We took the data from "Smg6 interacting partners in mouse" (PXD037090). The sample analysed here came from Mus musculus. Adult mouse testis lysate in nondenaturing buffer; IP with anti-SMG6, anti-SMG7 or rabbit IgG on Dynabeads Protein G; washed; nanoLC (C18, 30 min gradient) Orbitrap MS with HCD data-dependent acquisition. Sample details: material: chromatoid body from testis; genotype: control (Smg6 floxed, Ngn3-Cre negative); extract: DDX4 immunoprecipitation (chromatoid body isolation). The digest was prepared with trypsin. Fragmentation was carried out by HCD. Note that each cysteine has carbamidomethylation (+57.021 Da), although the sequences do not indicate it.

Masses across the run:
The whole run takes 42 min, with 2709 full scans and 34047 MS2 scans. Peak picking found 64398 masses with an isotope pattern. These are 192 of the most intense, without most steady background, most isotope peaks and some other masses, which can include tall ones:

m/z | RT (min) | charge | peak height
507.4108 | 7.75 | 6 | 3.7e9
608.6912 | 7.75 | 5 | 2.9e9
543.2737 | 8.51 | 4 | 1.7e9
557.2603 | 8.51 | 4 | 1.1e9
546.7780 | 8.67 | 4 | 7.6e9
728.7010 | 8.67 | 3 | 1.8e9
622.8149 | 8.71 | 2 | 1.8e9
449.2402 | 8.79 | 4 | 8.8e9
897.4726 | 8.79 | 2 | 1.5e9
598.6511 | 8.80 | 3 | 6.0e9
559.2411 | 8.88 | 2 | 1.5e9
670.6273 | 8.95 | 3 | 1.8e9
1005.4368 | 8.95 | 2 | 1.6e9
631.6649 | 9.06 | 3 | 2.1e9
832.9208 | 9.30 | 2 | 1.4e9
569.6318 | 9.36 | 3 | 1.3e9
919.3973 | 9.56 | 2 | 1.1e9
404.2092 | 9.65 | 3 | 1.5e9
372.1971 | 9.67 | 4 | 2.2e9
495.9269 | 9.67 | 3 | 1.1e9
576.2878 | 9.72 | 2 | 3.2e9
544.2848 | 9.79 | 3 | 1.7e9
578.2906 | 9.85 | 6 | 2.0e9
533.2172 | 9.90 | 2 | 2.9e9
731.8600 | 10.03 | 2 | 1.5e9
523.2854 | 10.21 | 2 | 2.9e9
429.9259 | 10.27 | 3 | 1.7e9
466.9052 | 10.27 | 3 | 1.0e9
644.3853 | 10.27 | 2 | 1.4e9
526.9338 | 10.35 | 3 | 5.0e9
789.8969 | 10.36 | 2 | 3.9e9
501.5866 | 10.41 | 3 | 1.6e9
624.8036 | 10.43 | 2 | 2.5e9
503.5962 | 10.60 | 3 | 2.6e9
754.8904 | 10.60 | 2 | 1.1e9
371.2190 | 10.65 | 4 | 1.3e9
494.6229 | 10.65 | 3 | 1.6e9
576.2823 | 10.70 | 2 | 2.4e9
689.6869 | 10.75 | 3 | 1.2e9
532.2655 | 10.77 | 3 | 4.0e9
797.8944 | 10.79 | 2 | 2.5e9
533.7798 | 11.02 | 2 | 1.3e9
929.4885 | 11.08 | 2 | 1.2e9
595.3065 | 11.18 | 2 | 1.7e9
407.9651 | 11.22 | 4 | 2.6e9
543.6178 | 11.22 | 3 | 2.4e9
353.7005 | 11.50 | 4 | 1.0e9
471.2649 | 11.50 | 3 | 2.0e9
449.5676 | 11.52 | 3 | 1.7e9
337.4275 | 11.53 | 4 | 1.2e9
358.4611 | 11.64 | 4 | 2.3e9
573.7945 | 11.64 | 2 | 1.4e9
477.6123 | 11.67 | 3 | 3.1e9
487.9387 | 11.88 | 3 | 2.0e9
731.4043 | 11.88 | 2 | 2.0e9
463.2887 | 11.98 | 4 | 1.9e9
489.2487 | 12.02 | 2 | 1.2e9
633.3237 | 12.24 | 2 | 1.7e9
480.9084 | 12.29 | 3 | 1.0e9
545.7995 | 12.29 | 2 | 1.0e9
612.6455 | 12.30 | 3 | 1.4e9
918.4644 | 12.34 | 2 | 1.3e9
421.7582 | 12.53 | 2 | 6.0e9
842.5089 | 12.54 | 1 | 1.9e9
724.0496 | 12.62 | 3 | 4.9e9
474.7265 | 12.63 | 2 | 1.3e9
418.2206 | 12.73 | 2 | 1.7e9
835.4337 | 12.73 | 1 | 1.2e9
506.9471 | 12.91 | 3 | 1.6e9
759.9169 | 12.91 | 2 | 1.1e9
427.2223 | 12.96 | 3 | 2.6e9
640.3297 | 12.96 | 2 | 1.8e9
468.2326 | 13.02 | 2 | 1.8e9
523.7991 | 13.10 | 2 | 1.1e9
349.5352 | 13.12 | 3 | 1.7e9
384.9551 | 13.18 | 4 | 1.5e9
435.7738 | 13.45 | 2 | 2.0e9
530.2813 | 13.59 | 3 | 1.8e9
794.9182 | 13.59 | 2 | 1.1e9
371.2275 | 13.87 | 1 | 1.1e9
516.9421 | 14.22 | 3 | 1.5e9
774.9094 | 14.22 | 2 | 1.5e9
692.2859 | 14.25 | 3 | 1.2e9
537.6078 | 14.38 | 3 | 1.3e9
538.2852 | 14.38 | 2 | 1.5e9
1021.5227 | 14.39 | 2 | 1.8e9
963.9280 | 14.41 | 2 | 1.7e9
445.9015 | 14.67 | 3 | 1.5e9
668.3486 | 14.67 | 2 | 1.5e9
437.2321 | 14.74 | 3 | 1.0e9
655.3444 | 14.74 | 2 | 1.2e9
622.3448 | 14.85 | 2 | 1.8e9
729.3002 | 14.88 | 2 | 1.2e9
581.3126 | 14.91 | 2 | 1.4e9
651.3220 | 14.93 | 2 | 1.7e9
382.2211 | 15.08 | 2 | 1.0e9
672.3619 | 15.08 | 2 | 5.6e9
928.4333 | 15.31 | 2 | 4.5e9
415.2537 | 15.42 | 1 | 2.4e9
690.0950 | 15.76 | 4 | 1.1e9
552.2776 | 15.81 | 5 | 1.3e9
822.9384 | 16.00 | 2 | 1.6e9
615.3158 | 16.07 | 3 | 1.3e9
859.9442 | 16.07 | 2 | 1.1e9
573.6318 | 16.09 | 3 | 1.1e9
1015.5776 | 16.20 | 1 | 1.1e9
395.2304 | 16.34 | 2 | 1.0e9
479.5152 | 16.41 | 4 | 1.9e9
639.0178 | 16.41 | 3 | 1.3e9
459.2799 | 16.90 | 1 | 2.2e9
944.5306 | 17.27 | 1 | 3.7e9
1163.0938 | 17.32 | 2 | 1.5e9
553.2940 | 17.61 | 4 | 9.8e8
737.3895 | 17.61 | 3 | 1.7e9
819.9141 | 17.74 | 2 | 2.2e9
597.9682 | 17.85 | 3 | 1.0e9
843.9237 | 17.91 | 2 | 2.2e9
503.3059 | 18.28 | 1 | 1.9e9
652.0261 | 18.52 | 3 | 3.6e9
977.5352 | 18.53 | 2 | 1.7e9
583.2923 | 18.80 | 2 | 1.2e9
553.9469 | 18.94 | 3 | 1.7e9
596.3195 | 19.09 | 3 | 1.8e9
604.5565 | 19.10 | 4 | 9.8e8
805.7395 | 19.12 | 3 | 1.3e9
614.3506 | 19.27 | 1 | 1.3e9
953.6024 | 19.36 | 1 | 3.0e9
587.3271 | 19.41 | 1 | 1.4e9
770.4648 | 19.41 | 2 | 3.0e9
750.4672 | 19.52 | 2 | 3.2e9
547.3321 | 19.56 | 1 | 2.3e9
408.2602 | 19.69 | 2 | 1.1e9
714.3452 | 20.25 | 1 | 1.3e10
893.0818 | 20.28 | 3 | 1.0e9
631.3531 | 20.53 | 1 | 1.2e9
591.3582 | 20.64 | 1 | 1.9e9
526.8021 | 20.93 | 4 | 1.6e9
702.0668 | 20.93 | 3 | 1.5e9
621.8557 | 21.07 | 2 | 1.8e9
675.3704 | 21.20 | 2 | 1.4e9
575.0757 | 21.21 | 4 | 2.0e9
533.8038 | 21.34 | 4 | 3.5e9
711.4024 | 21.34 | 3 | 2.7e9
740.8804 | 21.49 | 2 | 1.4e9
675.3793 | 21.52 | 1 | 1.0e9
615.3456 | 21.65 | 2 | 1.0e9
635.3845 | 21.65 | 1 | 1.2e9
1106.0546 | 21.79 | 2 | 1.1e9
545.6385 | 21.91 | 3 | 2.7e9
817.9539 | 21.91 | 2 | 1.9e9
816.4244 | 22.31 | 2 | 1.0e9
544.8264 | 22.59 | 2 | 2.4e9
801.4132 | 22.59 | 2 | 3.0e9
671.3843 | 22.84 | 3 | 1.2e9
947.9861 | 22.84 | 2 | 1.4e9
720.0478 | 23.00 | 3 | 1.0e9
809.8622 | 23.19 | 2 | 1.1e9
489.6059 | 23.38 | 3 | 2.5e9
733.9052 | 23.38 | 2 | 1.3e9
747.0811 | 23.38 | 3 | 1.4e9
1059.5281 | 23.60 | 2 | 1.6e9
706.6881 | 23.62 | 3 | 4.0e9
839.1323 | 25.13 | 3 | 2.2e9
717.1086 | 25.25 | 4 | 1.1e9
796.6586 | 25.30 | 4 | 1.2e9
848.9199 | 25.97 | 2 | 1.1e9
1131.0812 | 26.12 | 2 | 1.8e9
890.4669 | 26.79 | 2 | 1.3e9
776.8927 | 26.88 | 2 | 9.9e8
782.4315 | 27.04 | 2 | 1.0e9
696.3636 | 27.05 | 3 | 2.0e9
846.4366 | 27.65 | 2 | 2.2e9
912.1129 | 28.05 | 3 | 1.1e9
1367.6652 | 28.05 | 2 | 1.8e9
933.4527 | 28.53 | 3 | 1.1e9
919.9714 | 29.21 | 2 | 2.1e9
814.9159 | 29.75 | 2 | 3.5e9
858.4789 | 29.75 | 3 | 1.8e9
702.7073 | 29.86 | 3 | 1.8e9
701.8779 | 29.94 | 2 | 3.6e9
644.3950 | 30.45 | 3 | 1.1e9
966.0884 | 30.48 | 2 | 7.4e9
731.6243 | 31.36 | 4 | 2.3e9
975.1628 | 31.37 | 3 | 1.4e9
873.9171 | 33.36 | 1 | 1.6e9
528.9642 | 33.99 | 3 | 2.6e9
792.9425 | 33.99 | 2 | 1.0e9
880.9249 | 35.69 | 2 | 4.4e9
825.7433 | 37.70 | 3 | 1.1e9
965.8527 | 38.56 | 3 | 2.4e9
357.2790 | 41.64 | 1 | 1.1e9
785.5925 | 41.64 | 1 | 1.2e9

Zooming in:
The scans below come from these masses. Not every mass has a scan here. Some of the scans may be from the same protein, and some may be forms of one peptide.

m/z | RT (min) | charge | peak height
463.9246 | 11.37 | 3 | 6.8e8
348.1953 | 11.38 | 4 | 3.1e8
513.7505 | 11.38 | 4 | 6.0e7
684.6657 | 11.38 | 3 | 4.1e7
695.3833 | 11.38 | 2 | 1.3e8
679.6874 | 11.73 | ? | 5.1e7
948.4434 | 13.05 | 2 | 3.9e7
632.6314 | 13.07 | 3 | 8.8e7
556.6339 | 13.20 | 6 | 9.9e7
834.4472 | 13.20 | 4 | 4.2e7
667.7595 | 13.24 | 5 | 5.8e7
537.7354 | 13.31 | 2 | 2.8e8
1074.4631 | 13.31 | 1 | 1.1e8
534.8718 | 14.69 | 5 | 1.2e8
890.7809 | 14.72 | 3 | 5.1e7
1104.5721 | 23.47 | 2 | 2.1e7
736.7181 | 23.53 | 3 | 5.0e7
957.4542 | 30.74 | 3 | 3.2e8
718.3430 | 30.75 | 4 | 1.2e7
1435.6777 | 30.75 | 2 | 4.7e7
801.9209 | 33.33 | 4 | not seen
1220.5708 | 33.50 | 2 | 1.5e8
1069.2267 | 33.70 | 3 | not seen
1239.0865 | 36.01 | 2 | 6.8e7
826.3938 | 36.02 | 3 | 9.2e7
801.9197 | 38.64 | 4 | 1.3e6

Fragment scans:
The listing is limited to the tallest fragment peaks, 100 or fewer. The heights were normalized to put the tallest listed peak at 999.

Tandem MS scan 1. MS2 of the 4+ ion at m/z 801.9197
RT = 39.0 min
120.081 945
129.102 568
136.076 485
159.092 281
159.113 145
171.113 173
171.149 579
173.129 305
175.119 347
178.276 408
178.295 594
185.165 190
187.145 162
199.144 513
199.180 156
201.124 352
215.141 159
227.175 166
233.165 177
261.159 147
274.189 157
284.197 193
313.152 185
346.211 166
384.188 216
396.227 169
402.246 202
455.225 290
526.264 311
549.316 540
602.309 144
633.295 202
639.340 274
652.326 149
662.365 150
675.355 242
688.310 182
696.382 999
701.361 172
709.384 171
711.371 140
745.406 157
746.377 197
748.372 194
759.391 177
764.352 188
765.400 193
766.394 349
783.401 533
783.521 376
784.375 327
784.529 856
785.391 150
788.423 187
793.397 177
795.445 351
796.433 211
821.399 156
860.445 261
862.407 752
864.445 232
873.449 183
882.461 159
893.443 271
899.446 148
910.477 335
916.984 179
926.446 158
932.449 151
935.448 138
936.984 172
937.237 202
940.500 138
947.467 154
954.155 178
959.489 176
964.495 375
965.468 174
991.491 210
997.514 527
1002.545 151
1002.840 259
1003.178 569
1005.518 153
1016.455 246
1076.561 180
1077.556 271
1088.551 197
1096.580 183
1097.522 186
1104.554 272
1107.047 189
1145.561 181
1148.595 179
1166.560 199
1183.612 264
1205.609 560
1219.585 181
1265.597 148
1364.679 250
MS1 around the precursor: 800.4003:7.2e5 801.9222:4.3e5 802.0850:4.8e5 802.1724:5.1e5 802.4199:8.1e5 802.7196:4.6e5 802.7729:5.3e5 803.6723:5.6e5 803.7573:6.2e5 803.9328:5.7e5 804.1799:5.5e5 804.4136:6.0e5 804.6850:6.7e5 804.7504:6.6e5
Best match: VVFVDYGDRDVVSTKDILSVSDVFFQVR
Reliability: 0.99
Other candidates: none in contention
From: Tudor domain-containing protein 6 (Tdrd6, P61407)
Peak annotations:
120.081	imm(F)
136.076	imm(Y)
171.149	a2+
175.119	y1+
199.144	b2+
274.189	y2+
346.211	b3+
402.246	y3+
526.264	b9++
549.316	y4+
696.382	y5+
795.445	y6+
882.461	y23+++
893.443	y7-NH3+
910.477	y7+
997.514	y8+
1002.840	y26+++
1003.178	y26+++ isotope
1077.556	y19++
1096.580	y9+
1166.560	b10+
1183.612	y10+
1205.609	b22++
1265.597	b11+
1364.679	b12+

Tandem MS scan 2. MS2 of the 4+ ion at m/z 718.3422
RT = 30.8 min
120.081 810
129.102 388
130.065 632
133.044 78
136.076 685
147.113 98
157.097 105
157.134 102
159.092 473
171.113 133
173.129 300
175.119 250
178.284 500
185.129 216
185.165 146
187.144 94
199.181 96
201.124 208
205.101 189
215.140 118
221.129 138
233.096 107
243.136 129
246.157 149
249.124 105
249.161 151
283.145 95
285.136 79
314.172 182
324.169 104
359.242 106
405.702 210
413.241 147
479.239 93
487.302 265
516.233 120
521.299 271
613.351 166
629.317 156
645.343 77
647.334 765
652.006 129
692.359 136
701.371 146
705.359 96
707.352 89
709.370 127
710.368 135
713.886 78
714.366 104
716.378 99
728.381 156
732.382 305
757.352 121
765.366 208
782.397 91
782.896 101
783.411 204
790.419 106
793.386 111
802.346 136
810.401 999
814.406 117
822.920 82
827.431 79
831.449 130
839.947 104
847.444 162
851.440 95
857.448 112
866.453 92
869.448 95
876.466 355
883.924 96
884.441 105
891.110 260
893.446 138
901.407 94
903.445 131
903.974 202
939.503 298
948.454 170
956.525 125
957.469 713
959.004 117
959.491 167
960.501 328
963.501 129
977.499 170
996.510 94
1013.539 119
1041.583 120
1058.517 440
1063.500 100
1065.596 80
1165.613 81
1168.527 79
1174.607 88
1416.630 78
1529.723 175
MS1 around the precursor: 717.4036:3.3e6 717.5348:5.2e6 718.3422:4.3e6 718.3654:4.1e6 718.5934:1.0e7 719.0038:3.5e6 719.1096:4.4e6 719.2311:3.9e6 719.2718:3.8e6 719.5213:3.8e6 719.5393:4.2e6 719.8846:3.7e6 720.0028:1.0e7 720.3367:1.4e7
Best match: IGSEELVYVTHADDPWTFYCQLAR
Reliability: 0.99
Other candidates: none in contention
From: Tudor domain-containing protein 6 (Tdrd6, P61407)
Peak annotations:
120.081	imm(F)
133.044	imm(C(cam))
136.076	imm(Y)
159.092	imm(W)
171.113	b2+
175.119	y1+
246.157	y2+
324.169	y5++
359.242	y3+
405.702	y6++
479.239	y7++
487.302	y4+
516.233	b5+
629.317	b6+
647.334	y5+
710.368	b7-H2O+
728.381	b7+
765.366	b14++
810.401	y6+
948.454	b17-H2O++
957.469	y7+
1058.517	y8+
1529.723	b14+

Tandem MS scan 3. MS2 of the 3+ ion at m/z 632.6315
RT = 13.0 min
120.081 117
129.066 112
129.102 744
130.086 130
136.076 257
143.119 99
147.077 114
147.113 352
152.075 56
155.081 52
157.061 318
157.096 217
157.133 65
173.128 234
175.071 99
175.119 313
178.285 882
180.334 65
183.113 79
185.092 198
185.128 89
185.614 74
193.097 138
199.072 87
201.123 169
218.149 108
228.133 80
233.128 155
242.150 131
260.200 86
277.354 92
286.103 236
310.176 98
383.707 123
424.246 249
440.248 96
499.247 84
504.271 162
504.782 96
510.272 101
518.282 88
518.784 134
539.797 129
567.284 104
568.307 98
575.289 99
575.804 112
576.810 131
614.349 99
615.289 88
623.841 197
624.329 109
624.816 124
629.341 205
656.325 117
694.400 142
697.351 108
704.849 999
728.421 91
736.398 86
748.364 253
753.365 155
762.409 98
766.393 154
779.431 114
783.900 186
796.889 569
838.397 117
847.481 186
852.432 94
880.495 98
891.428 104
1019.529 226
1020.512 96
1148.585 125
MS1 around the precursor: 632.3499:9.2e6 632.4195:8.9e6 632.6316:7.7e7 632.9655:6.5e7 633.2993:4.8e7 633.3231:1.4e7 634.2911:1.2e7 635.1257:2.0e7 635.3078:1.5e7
Best match: SSEPSPYEGDTRVCLAK
Reliability: 0.99
Other candidates: none in contention
From: Tudor domain-containing protein 6 (Tdrd6, P61407)
Peak annotations:
129.102	y1-H2O+
130.086	y1-NH3+
136.076	imm(Y)
147.077	a2+
147.113	y1+
157.061	b2-H2O+
175.071	b2+
201.123	y2-NH3+
218.149	y2+
286.103	b3-H2O+
424.246	y7++
510.272	y9++
656.325	y11++
704.849	y12++
748.364	y13++
796.889	y14++
847.481	y7+
1019.529	y9+

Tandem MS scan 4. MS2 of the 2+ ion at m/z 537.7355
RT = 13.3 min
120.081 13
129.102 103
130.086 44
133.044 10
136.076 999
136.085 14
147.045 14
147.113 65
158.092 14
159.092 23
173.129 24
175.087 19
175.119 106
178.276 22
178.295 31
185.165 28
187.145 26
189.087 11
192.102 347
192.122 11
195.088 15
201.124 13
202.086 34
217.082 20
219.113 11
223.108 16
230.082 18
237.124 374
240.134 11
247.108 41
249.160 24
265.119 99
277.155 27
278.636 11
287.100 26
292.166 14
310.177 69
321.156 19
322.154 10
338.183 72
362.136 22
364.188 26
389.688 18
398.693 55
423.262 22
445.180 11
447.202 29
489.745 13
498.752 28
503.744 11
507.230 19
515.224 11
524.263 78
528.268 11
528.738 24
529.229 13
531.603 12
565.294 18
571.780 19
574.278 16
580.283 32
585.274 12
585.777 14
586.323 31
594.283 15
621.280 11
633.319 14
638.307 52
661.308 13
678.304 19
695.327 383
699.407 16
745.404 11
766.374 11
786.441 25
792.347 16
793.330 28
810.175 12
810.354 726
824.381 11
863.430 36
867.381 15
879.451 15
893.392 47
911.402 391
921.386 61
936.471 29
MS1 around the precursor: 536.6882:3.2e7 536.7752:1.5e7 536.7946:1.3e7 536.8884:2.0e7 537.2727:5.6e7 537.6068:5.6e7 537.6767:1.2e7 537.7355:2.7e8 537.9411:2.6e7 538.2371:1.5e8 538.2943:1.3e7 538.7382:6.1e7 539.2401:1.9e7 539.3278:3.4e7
Best match: YTDGNWYR
Reliability: 0.99
Other candidates: none in contention
From: Tudor domain-containing protein 6 (Tdrd6, P61407)
Peak annotations:
136.076	imm(Y)
158.092	y1-NH3+
159.092	imm(W)
175.119	y1+
189.087	int TD-CO
217.082	int TD
237.124	a2+
247.108	b2-H2O+
265.119	b2+
287.100	int DGN
321.156	y2-NH3+
338.183	y2+
362.136	b3-H2O+
447.202	y7-H2O++
524.263	y3+
621.280	y4-NH3+
638.307	y4+
678.304	y5-NH3+
695.327	y5+
792.347	y6-H2O+
793.330	y6-NH3+
810.354	y6+
893.392	y7-H2O+
911.402	y7+
Looks chimeric with: CRKESYSIYIYK (3+), giving y1+ 147.113, y2+ 310.177, y3+ 423.262, b4+ 574.278, y4+ 586.323, b5+ 661.308, y5+ 699.407, y6+ 786.441

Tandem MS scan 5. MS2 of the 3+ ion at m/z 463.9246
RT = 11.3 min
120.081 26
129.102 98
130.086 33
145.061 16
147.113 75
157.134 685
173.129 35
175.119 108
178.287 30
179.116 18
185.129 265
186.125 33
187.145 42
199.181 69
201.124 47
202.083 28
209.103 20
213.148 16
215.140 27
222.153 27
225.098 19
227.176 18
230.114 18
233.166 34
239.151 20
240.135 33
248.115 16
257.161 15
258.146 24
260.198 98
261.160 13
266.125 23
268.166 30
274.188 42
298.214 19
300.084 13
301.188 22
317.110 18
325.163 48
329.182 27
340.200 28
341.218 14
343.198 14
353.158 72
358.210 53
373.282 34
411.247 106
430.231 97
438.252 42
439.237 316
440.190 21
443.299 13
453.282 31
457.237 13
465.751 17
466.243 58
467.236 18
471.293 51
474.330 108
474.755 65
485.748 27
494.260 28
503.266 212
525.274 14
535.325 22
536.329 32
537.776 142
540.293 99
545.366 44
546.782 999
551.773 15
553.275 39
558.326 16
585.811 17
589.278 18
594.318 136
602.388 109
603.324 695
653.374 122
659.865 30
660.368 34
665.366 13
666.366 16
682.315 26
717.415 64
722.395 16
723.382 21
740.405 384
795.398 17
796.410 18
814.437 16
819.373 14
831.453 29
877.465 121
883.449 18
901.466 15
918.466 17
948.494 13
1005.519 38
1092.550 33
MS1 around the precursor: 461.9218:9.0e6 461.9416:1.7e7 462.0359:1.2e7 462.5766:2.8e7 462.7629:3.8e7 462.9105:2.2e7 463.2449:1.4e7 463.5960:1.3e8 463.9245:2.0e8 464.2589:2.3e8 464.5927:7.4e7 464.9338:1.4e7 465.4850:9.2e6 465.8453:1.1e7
Best match: ALISGAHSLEHVR
Reliability: 0.99
Other candidates: none in contention
From: Tudor domain-containing protein 6 (Tdrd6, P61407)
Peak annotations:
145.061	int SG
157.134	a2+
173.129	int IS-CO
175.119	y1+
185.129	b2+
199.181	int LI-CO
201.124	int IS
209.103	int AH
225.098	int HS
227.176	int LI
240.135	int ISG-H2O
257.161	y2-NH3+
258.146	int ISG
266.125	int GAH
274.188	y2+
298.214	b3+
329.182	int ISGA
353.158	int SGAH
411.247	y3+
430.231	y7-H2O++
439.237	y7++
465.751	y8-H2O++
466.243	y8-NH3++
474.755	y8++
494.260	y9-H2O++
503.266	y9++
537.776	y10-H2O++
540.293	y4+
546.782	y10++
594.318	y11-H2O++
603.324	y11++
653.374	y5+
659.865	y12++
660.368	y12++ isotope
722.395	y6-H2O+
723.382	y6-NH3+
740.405	y6+
877.465	y7+
948.494	y8+
1005.519	y9+
1092.550	y10+

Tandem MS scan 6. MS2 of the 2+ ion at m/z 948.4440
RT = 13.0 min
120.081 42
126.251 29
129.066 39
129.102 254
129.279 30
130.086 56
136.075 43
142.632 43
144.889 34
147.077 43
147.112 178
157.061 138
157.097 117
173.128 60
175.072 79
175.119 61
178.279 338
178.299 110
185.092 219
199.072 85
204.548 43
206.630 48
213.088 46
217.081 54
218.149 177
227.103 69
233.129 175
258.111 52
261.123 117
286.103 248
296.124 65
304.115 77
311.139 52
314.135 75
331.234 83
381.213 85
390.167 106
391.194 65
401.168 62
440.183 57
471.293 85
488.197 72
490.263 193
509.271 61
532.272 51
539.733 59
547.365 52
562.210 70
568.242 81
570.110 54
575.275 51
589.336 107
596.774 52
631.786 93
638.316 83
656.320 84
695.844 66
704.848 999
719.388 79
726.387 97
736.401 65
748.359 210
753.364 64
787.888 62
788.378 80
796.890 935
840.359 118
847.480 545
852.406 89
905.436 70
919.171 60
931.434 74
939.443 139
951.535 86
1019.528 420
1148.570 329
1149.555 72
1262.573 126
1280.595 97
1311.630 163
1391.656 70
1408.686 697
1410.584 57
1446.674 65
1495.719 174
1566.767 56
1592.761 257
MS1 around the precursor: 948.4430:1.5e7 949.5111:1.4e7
The same neutral mass as scan 3, at another charge and at about the same time. Recurring here: that scan's y1+, y2+, y7+, y9+, y11++, y12++, y13++ and y14++.
Best match: SSEPSPYEGDTRVCLAK
Reliability: 0.99
Other candidates: none in contention
From: Tudor domain-containing protein 6 (Tdrd6, P61407)
Peak annotations:
129.102	y1-H2O+
130.086	y1-NH3+
136.075	imm(Y)
147.077	a2+
147.112	y1+
157.061	b2-H2O+
157.097	int PS-CO
175.072	b2+
185.092	int PS
199.072	int SE-H2O
217.081	int SE
218.149	y2+
227.103	int EP
233.129	int PY-CO
261.123	int PY
286.103	b3-H2O+
296.124	int SEP-H2O
304.115	b3+
314.135	int SEP
331.234	y3+
390.167	int PYE
401.168	b4+
488.197	b5+
562.210	int PYEGD
656.320	y11++
695.844	y12-H2O++
704.848	y12++
748.359	y13++
787.888	y14-H2O++
788.378	y14-NH3++
796.890	y14++
847.480	y7+
852.406	y15-H2O++
939.443	precursor-H2O++
1019.528	y9+
1148.570	y10+
1311.630	y11+
1391.656	y12-NH3+
1408.686	y12+
1495.719	y13+
1592.761	y14+

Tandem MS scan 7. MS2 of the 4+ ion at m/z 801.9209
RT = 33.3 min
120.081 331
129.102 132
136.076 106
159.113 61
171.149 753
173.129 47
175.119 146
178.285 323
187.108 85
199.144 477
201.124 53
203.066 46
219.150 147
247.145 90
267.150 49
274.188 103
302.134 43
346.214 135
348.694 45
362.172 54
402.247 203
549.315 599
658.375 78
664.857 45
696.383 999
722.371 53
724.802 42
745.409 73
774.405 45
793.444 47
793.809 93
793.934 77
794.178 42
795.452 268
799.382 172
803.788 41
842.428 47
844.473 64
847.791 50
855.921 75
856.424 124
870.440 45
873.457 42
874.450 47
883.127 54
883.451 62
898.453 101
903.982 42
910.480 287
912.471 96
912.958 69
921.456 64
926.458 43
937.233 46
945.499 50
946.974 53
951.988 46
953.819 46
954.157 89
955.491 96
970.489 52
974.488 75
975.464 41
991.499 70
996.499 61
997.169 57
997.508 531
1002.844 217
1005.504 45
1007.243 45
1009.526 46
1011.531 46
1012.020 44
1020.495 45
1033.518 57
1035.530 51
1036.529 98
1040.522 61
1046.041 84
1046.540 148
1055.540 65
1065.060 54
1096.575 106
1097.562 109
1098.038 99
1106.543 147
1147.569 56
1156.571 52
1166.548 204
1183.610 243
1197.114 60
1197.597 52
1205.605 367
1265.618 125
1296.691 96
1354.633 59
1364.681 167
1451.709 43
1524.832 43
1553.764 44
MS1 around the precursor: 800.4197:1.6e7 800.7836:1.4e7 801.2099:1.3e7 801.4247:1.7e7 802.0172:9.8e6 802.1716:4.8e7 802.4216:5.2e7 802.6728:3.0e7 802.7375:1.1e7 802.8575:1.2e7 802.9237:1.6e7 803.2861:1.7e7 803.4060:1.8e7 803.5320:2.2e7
The same precursor as scan 1, but 6 min earlier. Recurring here: that scan's y4+, y5+, y6+, y7+, y8+, y9+, y10+ and y26+++.
Best match: VVFVDYGDRDVVSTKDILSVSDVFFQVR
Reliability: 0.99
Other candidates: none in contention
From: Tudor domain-containing protein 6 (Tdrd6, P61407)
Peak annotations:
120.081	imm(F)
136.076	imm(Y)
159.113	int VS-CO
171.149	a2+
173.129	int LS-CO
175.119	y1+
187.108	int VS
199.144	b2+
201.124	int LS
203.066	int SD
219.150	int VF-CO
247.145	int VF
274.188	y2+
302.134	int VSD
346.214	b3+
348.694	y5++
362.172	int FVD
402.247	y3+
549.315	y4+
696.383	y5+
795.452	y6+
898.453	b16++
910.480	y7+
912.471	y16-NH3++
953.819	y25+++
954.157	y25+++ isotope
997.508	y8+
1002.844	y26+++
1011.531	b18++
1033.518	b9-H2O+
1046.041	b19-H2O++
1046.540	b19-NH3++
1096.575	y9+
1166.548	b10+
1183.610	y10+
1197.114	b22-NH3++
1205.605	b22++
1265.618	b11+
1296.691	y11+
1364.681	b12+
1451.709	b13+

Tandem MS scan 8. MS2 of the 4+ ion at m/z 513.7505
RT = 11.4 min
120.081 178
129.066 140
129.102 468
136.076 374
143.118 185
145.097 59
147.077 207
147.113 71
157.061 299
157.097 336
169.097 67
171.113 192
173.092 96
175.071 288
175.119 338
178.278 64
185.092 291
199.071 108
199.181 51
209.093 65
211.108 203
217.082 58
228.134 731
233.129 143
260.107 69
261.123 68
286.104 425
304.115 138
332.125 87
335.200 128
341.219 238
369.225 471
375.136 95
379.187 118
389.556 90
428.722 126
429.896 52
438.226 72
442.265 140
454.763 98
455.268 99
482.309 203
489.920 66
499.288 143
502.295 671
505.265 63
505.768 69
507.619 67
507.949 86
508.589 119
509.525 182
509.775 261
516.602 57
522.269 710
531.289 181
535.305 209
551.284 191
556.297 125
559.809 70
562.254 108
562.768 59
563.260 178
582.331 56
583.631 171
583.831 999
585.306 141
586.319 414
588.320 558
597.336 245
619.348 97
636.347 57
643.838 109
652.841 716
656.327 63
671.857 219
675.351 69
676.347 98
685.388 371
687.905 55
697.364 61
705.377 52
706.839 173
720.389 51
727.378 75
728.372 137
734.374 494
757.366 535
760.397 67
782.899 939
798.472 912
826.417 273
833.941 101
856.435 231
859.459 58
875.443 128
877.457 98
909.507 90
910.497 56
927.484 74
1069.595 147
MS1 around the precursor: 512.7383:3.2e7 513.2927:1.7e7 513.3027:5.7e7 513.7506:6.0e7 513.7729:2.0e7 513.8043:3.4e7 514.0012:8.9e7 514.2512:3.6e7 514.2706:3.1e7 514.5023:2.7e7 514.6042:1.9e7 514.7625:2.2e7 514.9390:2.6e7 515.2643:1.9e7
Compared with scan 6, this peptide measures about 156.10 Da heavier. Shared peaks include scan 6's b2+ and b3+. Shifted by that mass, divided by the ion's charge: that scan's y11++ to 734.374 (y12++ here), y12++ to 782.899 (y13++ here), y13++ to 826.417 (y14++ here).
Best match: SSEPSPYEGDTRVCLAKR
Reliability: 0.99
Other candidates: none in contention
From: Tudor domain-containing protein 6 (Tdrd6, P61407)
Peak annotations:
136.076	imm(Y)
147.077	a2+
157.061	b2-H2O+
175.071	b2+
175.119	y1+
286.104	b3-H2O+
304.115	b3+
335.200	y8+++
489.920	y12+++
502.295	y8++
522.269	y13+++
551.284	y14+++
559.809	y9++
583.631	y15+++
588.320	y10++
643.838	y11-H2O++
652.841	y11++
734.374	y12++
782.899	y13++
826.417	y14++

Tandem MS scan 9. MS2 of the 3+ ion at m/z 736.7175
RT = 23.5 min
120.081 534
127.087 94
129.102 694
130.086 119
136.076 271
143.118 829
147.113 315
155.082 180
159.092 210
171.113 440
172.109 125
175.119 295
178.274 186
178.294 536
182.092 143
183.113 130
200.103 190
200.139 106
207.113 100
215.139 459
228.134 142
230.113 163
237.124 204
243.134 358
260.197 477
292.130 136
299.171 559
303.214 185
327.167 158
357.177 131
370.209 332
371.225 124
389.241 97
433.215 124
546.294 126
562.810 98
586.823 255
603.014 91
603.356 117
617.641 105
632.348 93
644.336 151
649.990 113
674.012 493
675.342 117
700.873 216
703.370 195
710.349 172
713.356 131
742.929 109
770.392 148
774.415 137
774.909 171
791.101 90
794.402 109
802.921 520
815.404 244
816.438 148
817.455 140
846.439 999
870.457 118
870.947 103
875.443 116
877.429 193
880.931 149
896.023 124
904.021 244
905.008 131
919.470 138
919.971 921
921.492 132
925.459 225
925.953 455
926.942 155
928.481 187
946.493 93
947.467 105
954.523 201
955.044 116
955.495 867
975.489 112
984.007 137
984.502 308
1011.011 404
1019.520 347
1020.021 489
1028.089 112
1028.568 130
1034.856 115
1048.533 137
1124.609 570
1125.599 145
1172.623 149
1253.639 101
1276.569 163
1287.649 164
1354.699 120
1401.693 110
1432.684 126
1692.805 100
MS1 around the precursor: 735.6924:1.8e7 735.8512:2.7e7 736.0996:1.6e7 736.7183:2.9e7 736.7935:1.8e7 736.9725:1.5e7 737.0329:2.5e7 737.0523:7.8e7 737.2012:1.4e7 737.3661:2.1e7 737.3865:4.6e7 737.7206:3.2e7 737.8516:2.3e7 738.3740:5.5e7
Best match: AVQAFSGFIDSARQNNLELK
Reliability: 0.99
Other candidates: none in contention
From: Tudor domain-containing protein 6 (Tdrd6, P61407)
Peak annotations:
120.081	imm(F)
129.102	y1-H2O+
130.086	y1-NH3+
143.118	a2+
147.113	y1+
171.113	b2+
260.197	y2+
292.130	int FSG
299.171	b3+
357.177	int NLE
370.209	b4+
371.225	y3-H2O+
389.241	y3+
586.823	y10++
644.336	y11++
700.873	y12++
774.415	y13++
794.402	y14-NH3++
802.921	y14++
846.439	y15++
919.971	y16++
921.492	b9+
946.493	y17-H2O++
955.495	y17++
1011.011	y18-NH3++
1019.520	y18++
1020.021	y18++ isotope
1172.623	y10+
1287.649	y11+

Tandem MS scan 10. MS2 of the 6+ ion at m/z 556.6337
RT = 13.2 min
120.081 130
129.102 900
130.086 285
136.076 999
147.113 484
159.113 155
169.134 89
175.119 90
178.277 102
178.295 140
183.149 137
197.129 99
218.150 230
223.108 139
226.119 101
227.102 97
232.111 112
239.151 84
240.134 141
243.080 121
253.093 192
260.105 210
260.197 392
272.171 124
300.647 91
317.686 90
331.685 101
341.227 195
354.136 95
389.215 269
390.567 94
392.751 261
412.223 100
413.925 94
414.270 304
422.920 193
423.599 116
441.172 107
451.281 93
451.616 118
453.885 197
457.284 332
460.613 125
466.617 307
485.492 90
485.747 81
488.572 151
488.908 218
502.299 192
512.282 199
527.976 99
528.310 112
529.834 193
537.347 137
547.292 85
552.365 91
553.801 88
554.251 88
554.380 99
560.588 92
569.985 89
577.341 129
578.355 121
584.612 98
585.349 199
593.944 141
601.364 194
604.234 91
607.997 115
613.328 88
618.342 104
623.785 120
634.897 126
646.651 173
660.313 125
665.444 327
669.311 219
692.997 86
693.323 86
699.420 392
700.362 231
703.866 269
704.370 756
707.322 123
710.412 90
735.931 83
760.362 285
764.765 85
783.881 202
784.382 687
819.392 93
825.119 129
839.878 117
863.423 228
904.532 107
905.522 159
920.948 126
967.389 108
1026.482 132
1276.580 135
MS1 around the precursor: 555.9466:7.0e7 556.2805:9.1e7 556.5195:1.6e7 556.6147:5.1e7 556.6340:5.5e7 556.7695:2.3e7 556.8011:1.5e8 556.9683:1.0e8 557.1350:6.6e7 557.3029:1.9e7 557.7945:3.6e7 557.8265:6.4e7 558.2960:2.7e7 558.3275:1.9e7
Best match: LARPVKHQKPLEPSVQLHSYYYSTHDLK
Reliability: 0.99
Other candidates: none in contention
From: Tudor domain-containing protein 6 (Tdrd6, P61407)
Peak annotations:
129.102	y1-H2O+
130.086	y1-NH3+
136.076	imm(Y)
147.113	y1+
260.197	y2+
341.227	b3+
392.751	b7-H2O++
423.599	b11+++
441.172	int STHD
466.617	b12+++
512.282	y4+
527.976	b14+++
528.310	b14+++ isotope
529.834	b9++
537.347	b5+
553.801	precursor-NH3^6
578.355	b10++
613.328	y5+
634.897	b11++
646.651	y16+++
665.444	b6+
699.420	b12++
700.362	y6+
707.322	y11++
819.392	y13-NH3++
863.423	y7+
920.948	y15++
1026.482	y8+
1276.580	y10+

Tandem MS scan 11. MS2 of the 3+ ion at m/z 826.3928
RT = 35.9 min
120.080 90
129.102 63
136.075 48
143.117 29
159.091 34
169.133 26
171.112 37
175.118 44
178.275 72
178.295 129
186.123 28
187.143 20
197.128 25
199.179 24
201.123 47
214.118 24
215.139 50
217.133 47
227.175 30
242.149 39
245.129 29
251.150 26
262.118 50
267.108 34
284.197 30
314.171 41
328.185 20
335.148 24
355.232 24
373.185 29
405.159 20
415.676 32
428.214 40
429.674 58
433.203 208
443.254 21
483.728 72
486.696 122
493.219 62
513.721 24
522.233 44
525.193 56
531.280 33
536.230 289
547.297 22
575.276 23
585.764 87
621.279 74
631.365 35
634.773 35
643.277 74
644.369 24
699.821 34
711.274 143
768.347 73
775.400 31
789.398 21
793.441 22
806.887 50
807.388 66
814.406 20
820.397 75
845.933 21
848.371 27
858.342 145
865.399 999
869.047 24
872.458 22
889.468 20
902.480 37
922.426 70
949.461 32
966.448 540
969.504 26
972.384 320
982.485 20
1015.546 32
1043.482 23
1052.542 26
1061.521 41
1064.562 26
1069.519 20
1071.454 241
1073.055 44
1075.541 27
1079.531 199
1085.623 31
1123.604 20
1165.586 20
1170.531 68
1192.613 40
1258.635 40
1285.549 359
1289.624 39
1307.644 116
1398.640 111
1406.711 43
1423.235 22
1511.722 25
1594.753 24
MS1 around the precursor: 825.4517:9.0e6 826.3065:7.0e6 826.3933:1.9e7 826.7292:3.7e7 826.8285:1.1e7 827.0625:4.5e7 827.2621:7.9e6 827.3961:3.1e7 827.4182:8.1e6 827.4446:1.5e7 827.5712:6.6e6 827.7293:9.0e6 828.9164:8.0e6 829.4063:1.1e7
Best match: HEEEWFNVVDLLTPFQSACR
Reliability: 0.99
Other candidates: none in contention
From: Tudor domain-containing protein 6 (Tdrd6, P61407)
Peak annotations:
120.080	imm(F)
159.091	imm(W)
175.118	y1+
186.123	int NV-CO
187.143	int LT-CO
197.128	int LT-H2O
199.179	int LL-CO
214.118	int NV
215.139	int LT
217.133	int PF-CO
227.175	int LL
245.129	int PF
262.118	int FN
267.108	b2+
314.171	int VVD
328.185	int VDL
335.148	y2+
373.185	int PFQ
428.214	int NVVD
429.674	b6++
433.203	y7++
483.728	y8++
486.696	b7++
493.219	y4+
525.193	b4+
536.230	b8++
585.764	b9++
621.279	y5+
643.277	b10++
699.821	b11++
711.274	b5+
768.347	y6+
806.887	b13++
807.388	b13++ isotope
848.371	y7-NH3+
858.342	b6+
865.399	y7+
966.448	y8+
972.384	b7+
1061.521	y9-H2O+
1071.454	b8+
1079.531	y9+
1170.531	b9+
1192.613	y10+
1285.549	b10+
1289.624	y11-H2O+
1307.644	y11+
1398.640	b11+
1406.711	y12+
1511.722	b12+
1594.753	b13-H2O+

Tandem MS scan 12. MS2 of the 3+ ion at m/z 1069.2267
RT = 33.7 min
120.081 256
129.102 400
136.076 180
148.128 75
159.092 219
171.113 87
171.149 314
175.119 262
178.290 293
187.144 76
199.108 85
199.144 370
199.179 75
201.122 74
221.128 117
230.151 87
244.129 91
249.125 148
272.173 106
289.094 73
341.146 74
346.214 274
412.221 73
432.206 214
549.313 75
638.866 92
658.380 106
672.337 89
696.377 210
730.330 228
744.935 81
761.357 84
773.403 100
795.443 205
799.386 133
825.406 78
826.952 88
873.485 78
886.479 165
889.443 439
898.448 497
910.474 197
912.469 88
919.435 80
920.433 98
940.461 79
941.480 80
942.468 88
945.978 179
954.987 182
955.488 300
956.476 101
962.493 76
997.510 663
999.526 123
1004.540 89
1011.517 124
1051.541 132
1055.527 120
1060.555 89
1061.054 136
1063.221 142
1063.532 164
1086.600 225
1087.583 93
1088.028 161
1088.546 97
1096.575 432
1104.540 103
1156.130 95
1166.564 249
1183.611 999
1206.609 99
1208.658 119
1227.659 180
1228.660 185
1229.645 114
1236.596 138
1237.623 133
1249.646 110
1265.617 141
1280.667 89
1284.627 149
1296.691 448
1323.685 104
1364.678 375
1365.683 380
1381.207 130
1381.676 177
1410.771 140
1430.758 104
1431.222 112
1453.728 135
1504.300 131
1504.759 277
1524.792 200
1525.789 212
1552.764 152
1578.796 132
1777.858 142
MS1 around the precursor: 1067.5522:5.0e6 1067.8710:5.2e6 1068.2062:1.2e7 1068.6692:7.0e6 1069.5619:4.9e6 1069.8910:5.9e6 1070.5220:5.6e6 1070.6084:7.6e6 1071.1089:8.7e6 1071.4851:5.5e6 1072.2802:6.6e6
Best match: VVFVDYGDRDVVSTKDILSVSDVFFQVR selected as M+1
Reliability: 0.99
Other candidates: none in contention
From: Tudor domain-containing protein 6 (Tdrd6, P61407)
Peak annotations:
120.081	imm(F)
136.076	imm(Y)
171.149	a2+
175.119	y1+
199.144	b2+
201.122	int LS
230.151	int TK
244.129	int KD
346.214	b3+
432.206	int STKD
549.313	y4+
696.377	y5+
795.443	y6+
826.952	y14++
889.443	b16-H2O++
898.448	b16++
910.474	y7+
912.469	y16-NH3++
945.978	b17-H2O++
954.987	b17++
955.488	b17++ isotope
997.510	y8+
1011.517	b18++
1063.221	precursor-NH3+++
1096.575	y9+
1183.611	y10+
1237.623	a11+
1265.617	b11+
1296.691	y11+
1364.678	b12+
1365.683	b12+ isotope
1524.792	y13+
1525.789	y13+ isotope
1552.764	b14+
1777.858	b16-H2O+

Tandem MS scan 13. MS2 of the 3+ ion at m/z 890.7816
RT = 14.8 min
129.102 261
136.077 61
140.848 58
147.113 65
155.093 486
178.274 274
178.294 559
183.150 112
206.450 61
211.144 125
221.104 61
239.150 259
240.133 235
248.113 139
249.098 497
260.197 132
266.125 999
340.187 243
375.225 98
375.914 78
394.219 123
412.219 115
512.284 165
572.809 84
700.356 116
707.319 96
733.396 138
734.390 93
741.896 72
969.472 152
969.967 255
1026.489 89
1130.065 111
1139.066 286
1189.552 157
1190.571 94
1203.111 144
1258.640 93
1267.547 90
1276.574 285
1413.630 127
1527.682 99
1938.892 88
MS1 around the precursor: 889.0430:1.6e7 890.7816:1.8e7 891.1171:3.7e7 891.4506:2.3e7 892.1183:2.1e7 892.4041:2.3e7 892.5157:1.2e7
Compared with scan 10, this peptide measures about 664.44 Da lighter. Recurring here: that scan's y1+, y2+, y4+, y6+, y8+, y10+ and y11++.
Best match: HQKPLEPSVQLHSYYYSTHDLK
Reliability: 0.99
Other candidates: none in contention
From: Tudor domain-containing protein 6 (Tdrd6, P61407)
Peak annotations:
129.102	y1-H2O+
136.077	imm(Y)
147.113	y1+
183.150	int PL-CO
211.144	int PL
248.113	b2-H2O+
249.098	b2-NH3+
260.197	y2+
266.125	b2+
340.187	int PLE
375.225	y3+
394.219	b3+
412.219	int PSVQ
512.284	y4+
572.809	b10++
700.356	y6+
707.319	y11++
733.396	b6+
969.472	y16++
969.967	y16++ isotope
1026.489	y8+
1130.065	y19-H2O++
1139.066	y19++
1189.552	y9+
1203.111	y20++
1258.640	y21-NH3++
1276.574	y10+
1413.630	y11+

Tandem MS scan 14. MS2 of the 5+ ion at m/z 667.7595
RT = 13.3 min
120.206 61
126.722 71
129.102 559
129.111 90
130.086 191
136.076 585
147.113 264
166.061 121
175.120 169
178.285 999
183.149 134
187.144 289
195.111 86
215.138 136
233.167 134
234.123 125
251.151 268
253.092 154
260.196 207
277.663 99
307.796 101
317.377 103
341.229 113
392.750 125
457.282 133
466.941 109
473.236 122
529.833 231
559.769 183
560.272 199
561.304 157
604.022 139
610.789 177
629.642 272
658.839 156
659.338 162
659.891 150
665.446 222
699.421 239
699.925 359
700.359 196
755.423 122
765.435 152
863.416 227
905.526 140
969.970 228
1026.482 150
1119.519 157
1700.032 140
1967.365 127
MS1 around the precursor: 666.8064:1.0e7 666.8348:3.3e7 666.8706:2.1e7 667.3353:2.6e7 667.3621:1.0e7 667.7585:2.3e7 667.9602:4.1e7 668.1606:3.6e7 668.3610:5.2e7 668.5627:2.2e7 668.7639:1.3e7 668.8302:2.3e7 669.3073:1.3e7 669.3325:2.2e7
Same neutral mass as scan 10, in a different charge state and at about the same time. Recurring here: that scan's b6+, b9++, b12++, y1+, y2+, y6+, y7+ and y8+.
Best match: LARPVKHQKPLEPSVQLHSYYYSTHDLK
Reliability: 0.90
Other candidates: none in contention
From: Tudor domain-containing protein 6 (Tdrd6, P61407)
Peak annotations:
129.102	y1-H2O+
130.086	y1-NH3+
136.076	imm(Y)
147.113	y1+
234.123	y6+++
260.196	y2+
341.229	b3+
392.750	b7-H2O++
529.833	b9++
665.446	b6+
699.421	b12++
699.925	b12++ isotope
700.359	y6+
863.416	y7+
1026.482	y8+

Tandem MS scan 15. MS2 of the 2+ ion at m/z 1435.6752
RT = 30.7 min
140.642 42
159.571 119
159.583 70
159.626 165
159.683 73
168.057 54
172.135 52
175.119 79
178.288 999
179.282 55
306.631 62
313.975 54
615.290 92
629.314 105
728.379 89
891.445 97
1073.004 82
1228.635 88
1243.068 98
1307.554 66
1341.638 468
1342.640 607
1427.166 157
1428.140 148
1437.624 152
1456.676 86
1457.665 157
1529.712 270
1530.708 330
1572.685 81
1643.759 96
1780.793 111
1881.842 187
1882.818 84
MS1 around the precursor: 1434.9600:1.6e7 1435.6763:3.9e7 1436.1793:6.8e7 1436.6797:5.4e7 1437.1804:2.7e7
The same neutral mass as scan 2, in a different charge state and at about the same time. Recurring here: scan 2's b6+, b7+, b14+ and y1+.
Best match: IGSEELVYVTHADDPWTFYCQLAR
Reliability: 0.90
Other candidates: none in contention
From: Tudor domain-containing protein 6 (Tdrd6, P61407)
Peak annotations:
175.119	y1+
629.314	b6+
728.379	b7+
891.445	b8+
1341.638	y10+
1342.640	y10+ isotope
1427.166	precursor-NH3++
1456.676	y11+
1529.712	b14+
1530.708	b14+ isotope

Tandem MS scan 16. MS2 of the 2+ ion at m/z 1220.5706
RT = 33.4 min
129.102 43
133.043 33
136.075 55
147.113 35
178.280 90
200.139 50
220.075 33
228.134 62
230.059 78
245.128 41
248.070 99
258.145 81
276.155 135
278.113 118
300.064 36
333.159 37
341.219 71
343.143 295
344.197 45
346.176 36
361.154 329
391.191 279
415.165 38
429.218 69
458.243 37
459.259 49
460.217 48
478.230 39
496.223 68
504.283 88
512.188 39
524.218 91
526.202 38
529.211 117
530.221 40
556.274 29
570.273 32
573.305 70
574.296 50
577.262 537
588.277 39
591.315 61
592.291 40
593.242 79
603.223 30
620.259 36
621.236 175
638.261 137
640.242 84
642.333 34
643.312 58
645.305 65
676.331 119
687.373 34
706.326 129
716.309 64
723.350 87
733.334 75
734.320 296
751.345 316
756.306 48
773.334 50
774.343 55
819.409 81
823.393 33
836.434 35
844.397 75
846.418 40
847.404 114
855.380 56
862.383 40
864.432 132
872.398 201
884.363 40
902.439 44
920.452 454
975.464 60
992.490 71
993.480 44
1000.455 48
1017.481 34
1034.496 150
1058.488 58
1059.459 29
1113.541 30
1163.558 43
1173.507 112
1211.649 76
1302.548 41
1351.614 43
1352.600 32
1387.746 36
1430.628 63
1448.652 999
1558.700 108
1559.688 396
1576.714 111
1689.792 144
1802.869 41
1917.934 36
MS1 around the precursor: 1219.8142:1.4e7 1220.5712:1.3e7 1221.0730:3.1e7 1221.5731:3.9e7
Best match: CSLYNLIQPMGENPFVWDEK
Reliability: 0.99
Other candidates: none in contention
From: Tudor domain-containing protein 6 (Tdrd6, P61407)
Peak annotations:
129.102	y1-H2O+
133.043	a1+
136.075	imm(Y)
147.113	y1+
200.139	int NL-CO
220.075	a2+
228.134	int NL
230.059	b2-H2O+
245.128	int PF
248.070	b2+
258.145	y2-H2O+
276.155	y2+
278.113	int YN
333.159	a3+
341.219	int NLI
343.143	b3-H2O+
344.197	int PFV
361.154	b3+
415.165	int PMGE
458.243	int NPFV
478.230	int SLYN
496.223	a4+
504.283	int LYNL
524.218	b4+
529.211	int PMGEN
530.221	int VWDE
577.262	y4+
621.236	b5-NH3+
638.261	b5+
645.305	int PFVWD
676.331	y5+
723.350	a6+
733.334	b6-H2O+
734.320	b6-NH3+
751.345	b6+
774.343	int PFVWDE
823.393	y6+
836.434	a7+
846.418	b7-H2O+
847.404	b7-NH3+
864.432	b7+
902.439	y7-H2O+
920.452	y7+
975.464	b8-NH3+
992.490	b8+
1034.496	y8+
1448.652	y12+
1558.700	y13-H2O+
1559.688	y13-NH3+
1576.714	y13+
1689.792	y14+
1802.869	y15+

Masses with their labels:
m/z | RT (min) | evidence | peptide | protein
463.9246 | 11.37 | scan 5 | ALISGAHSLEHVR | Tdrd6
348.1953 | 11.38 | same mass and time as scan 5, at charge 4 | ALISGAHSLEHVR | Tdrd6
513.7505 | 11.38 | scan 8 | SSEPSPYEGDTRVCLAKR | Tdrd6
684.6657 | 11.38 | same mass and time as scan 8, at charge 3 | SSEPSPYEGDTRVCLAKR | Tdrd6
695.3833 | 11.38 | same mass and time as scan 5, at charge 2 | ALISGAHSLEHVR | Tdrd6
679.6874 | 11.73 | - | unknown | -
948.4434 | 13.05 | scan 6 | SSEPSPYEGDTRVCLAK | Tdrd6
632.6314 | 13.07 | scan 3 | SSEPSPYEGDTRVCLAK | Tdrd6
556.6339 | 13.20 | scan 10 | LARPVKHQKPLEPSVQLHSYYYSTHDLK | Tdrd6
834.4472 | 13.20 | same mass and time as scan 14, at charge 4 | LARPVKHQKPLEPSVQLHSYYYSTHDLK | Tdrd6
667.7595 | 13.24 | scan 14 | LARPVKHQKPLEPSVQLHSYYYSTHDLK | Tdrd6
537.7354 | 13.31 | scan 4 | YTDGNWYR | Tdrd6
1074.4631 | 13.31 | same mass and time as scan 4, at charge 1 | YTDGNWYR | Tdrd6
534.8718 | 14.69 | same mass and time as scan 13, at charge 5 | HQKPLEPSVQLHSYYYSTHDLK | Tdrd6
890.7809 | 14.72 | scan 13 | HQKPLEPSVQLHSYYYSTHDLK | Tdrd6
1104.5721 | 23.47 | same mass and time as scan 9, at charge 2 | AVQAFSGFIDSARQNNLELK | Tdrd6
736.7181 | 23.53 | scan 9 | AVQAFSGFIDSARQNNLELK | Tdrd6
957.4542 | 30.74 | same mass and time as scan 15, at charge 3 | IGSEELVYVTHADDPWTFYCQLAR | Tdrd6
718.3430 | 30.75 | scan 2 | IGSEELVYVTHADDPWTFYCQLAR | Tdrd6
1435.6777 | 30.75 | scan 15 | IGSEELVYVTHADDPWTFYCQLAR | Tdrd6
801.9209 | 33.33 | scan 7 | VVFVDYGDRDVVSTKDILSVSDVFFQVR | Tdrd6
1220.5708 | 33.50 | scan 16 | CSLYNLIQPMGENPFVWDEK | Tdrd6
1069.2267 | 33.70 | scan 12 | VVFVDYGDRDVVSTKDILSVSDVFFQVR selected as M+1 | Tdrd6
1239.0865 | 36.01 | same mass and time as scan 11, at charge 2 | HEEEWFNVVDLLTPFQSACR | Tdrd6
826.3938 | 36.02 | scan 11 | HEEEWFNVVDLLTPFQSACR | Tdrd6
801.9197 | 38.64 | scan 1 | VVFVDYGDRDVVSTKDILSVSDVFFQVR | Tdrd6

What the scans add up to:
- Scans 1, 2, 3, 4, 5, 6, 7, 8, 9, 10, 11, 12, 13, 14, 15 and 16: 11 peptides of Tudor domain-containing protein 6 (Tdrd6, P61407). These scans cover residues 814-831, 840-880, 886-925, 935-954, 961-1012 and 1049-1056 of its 2134 residues.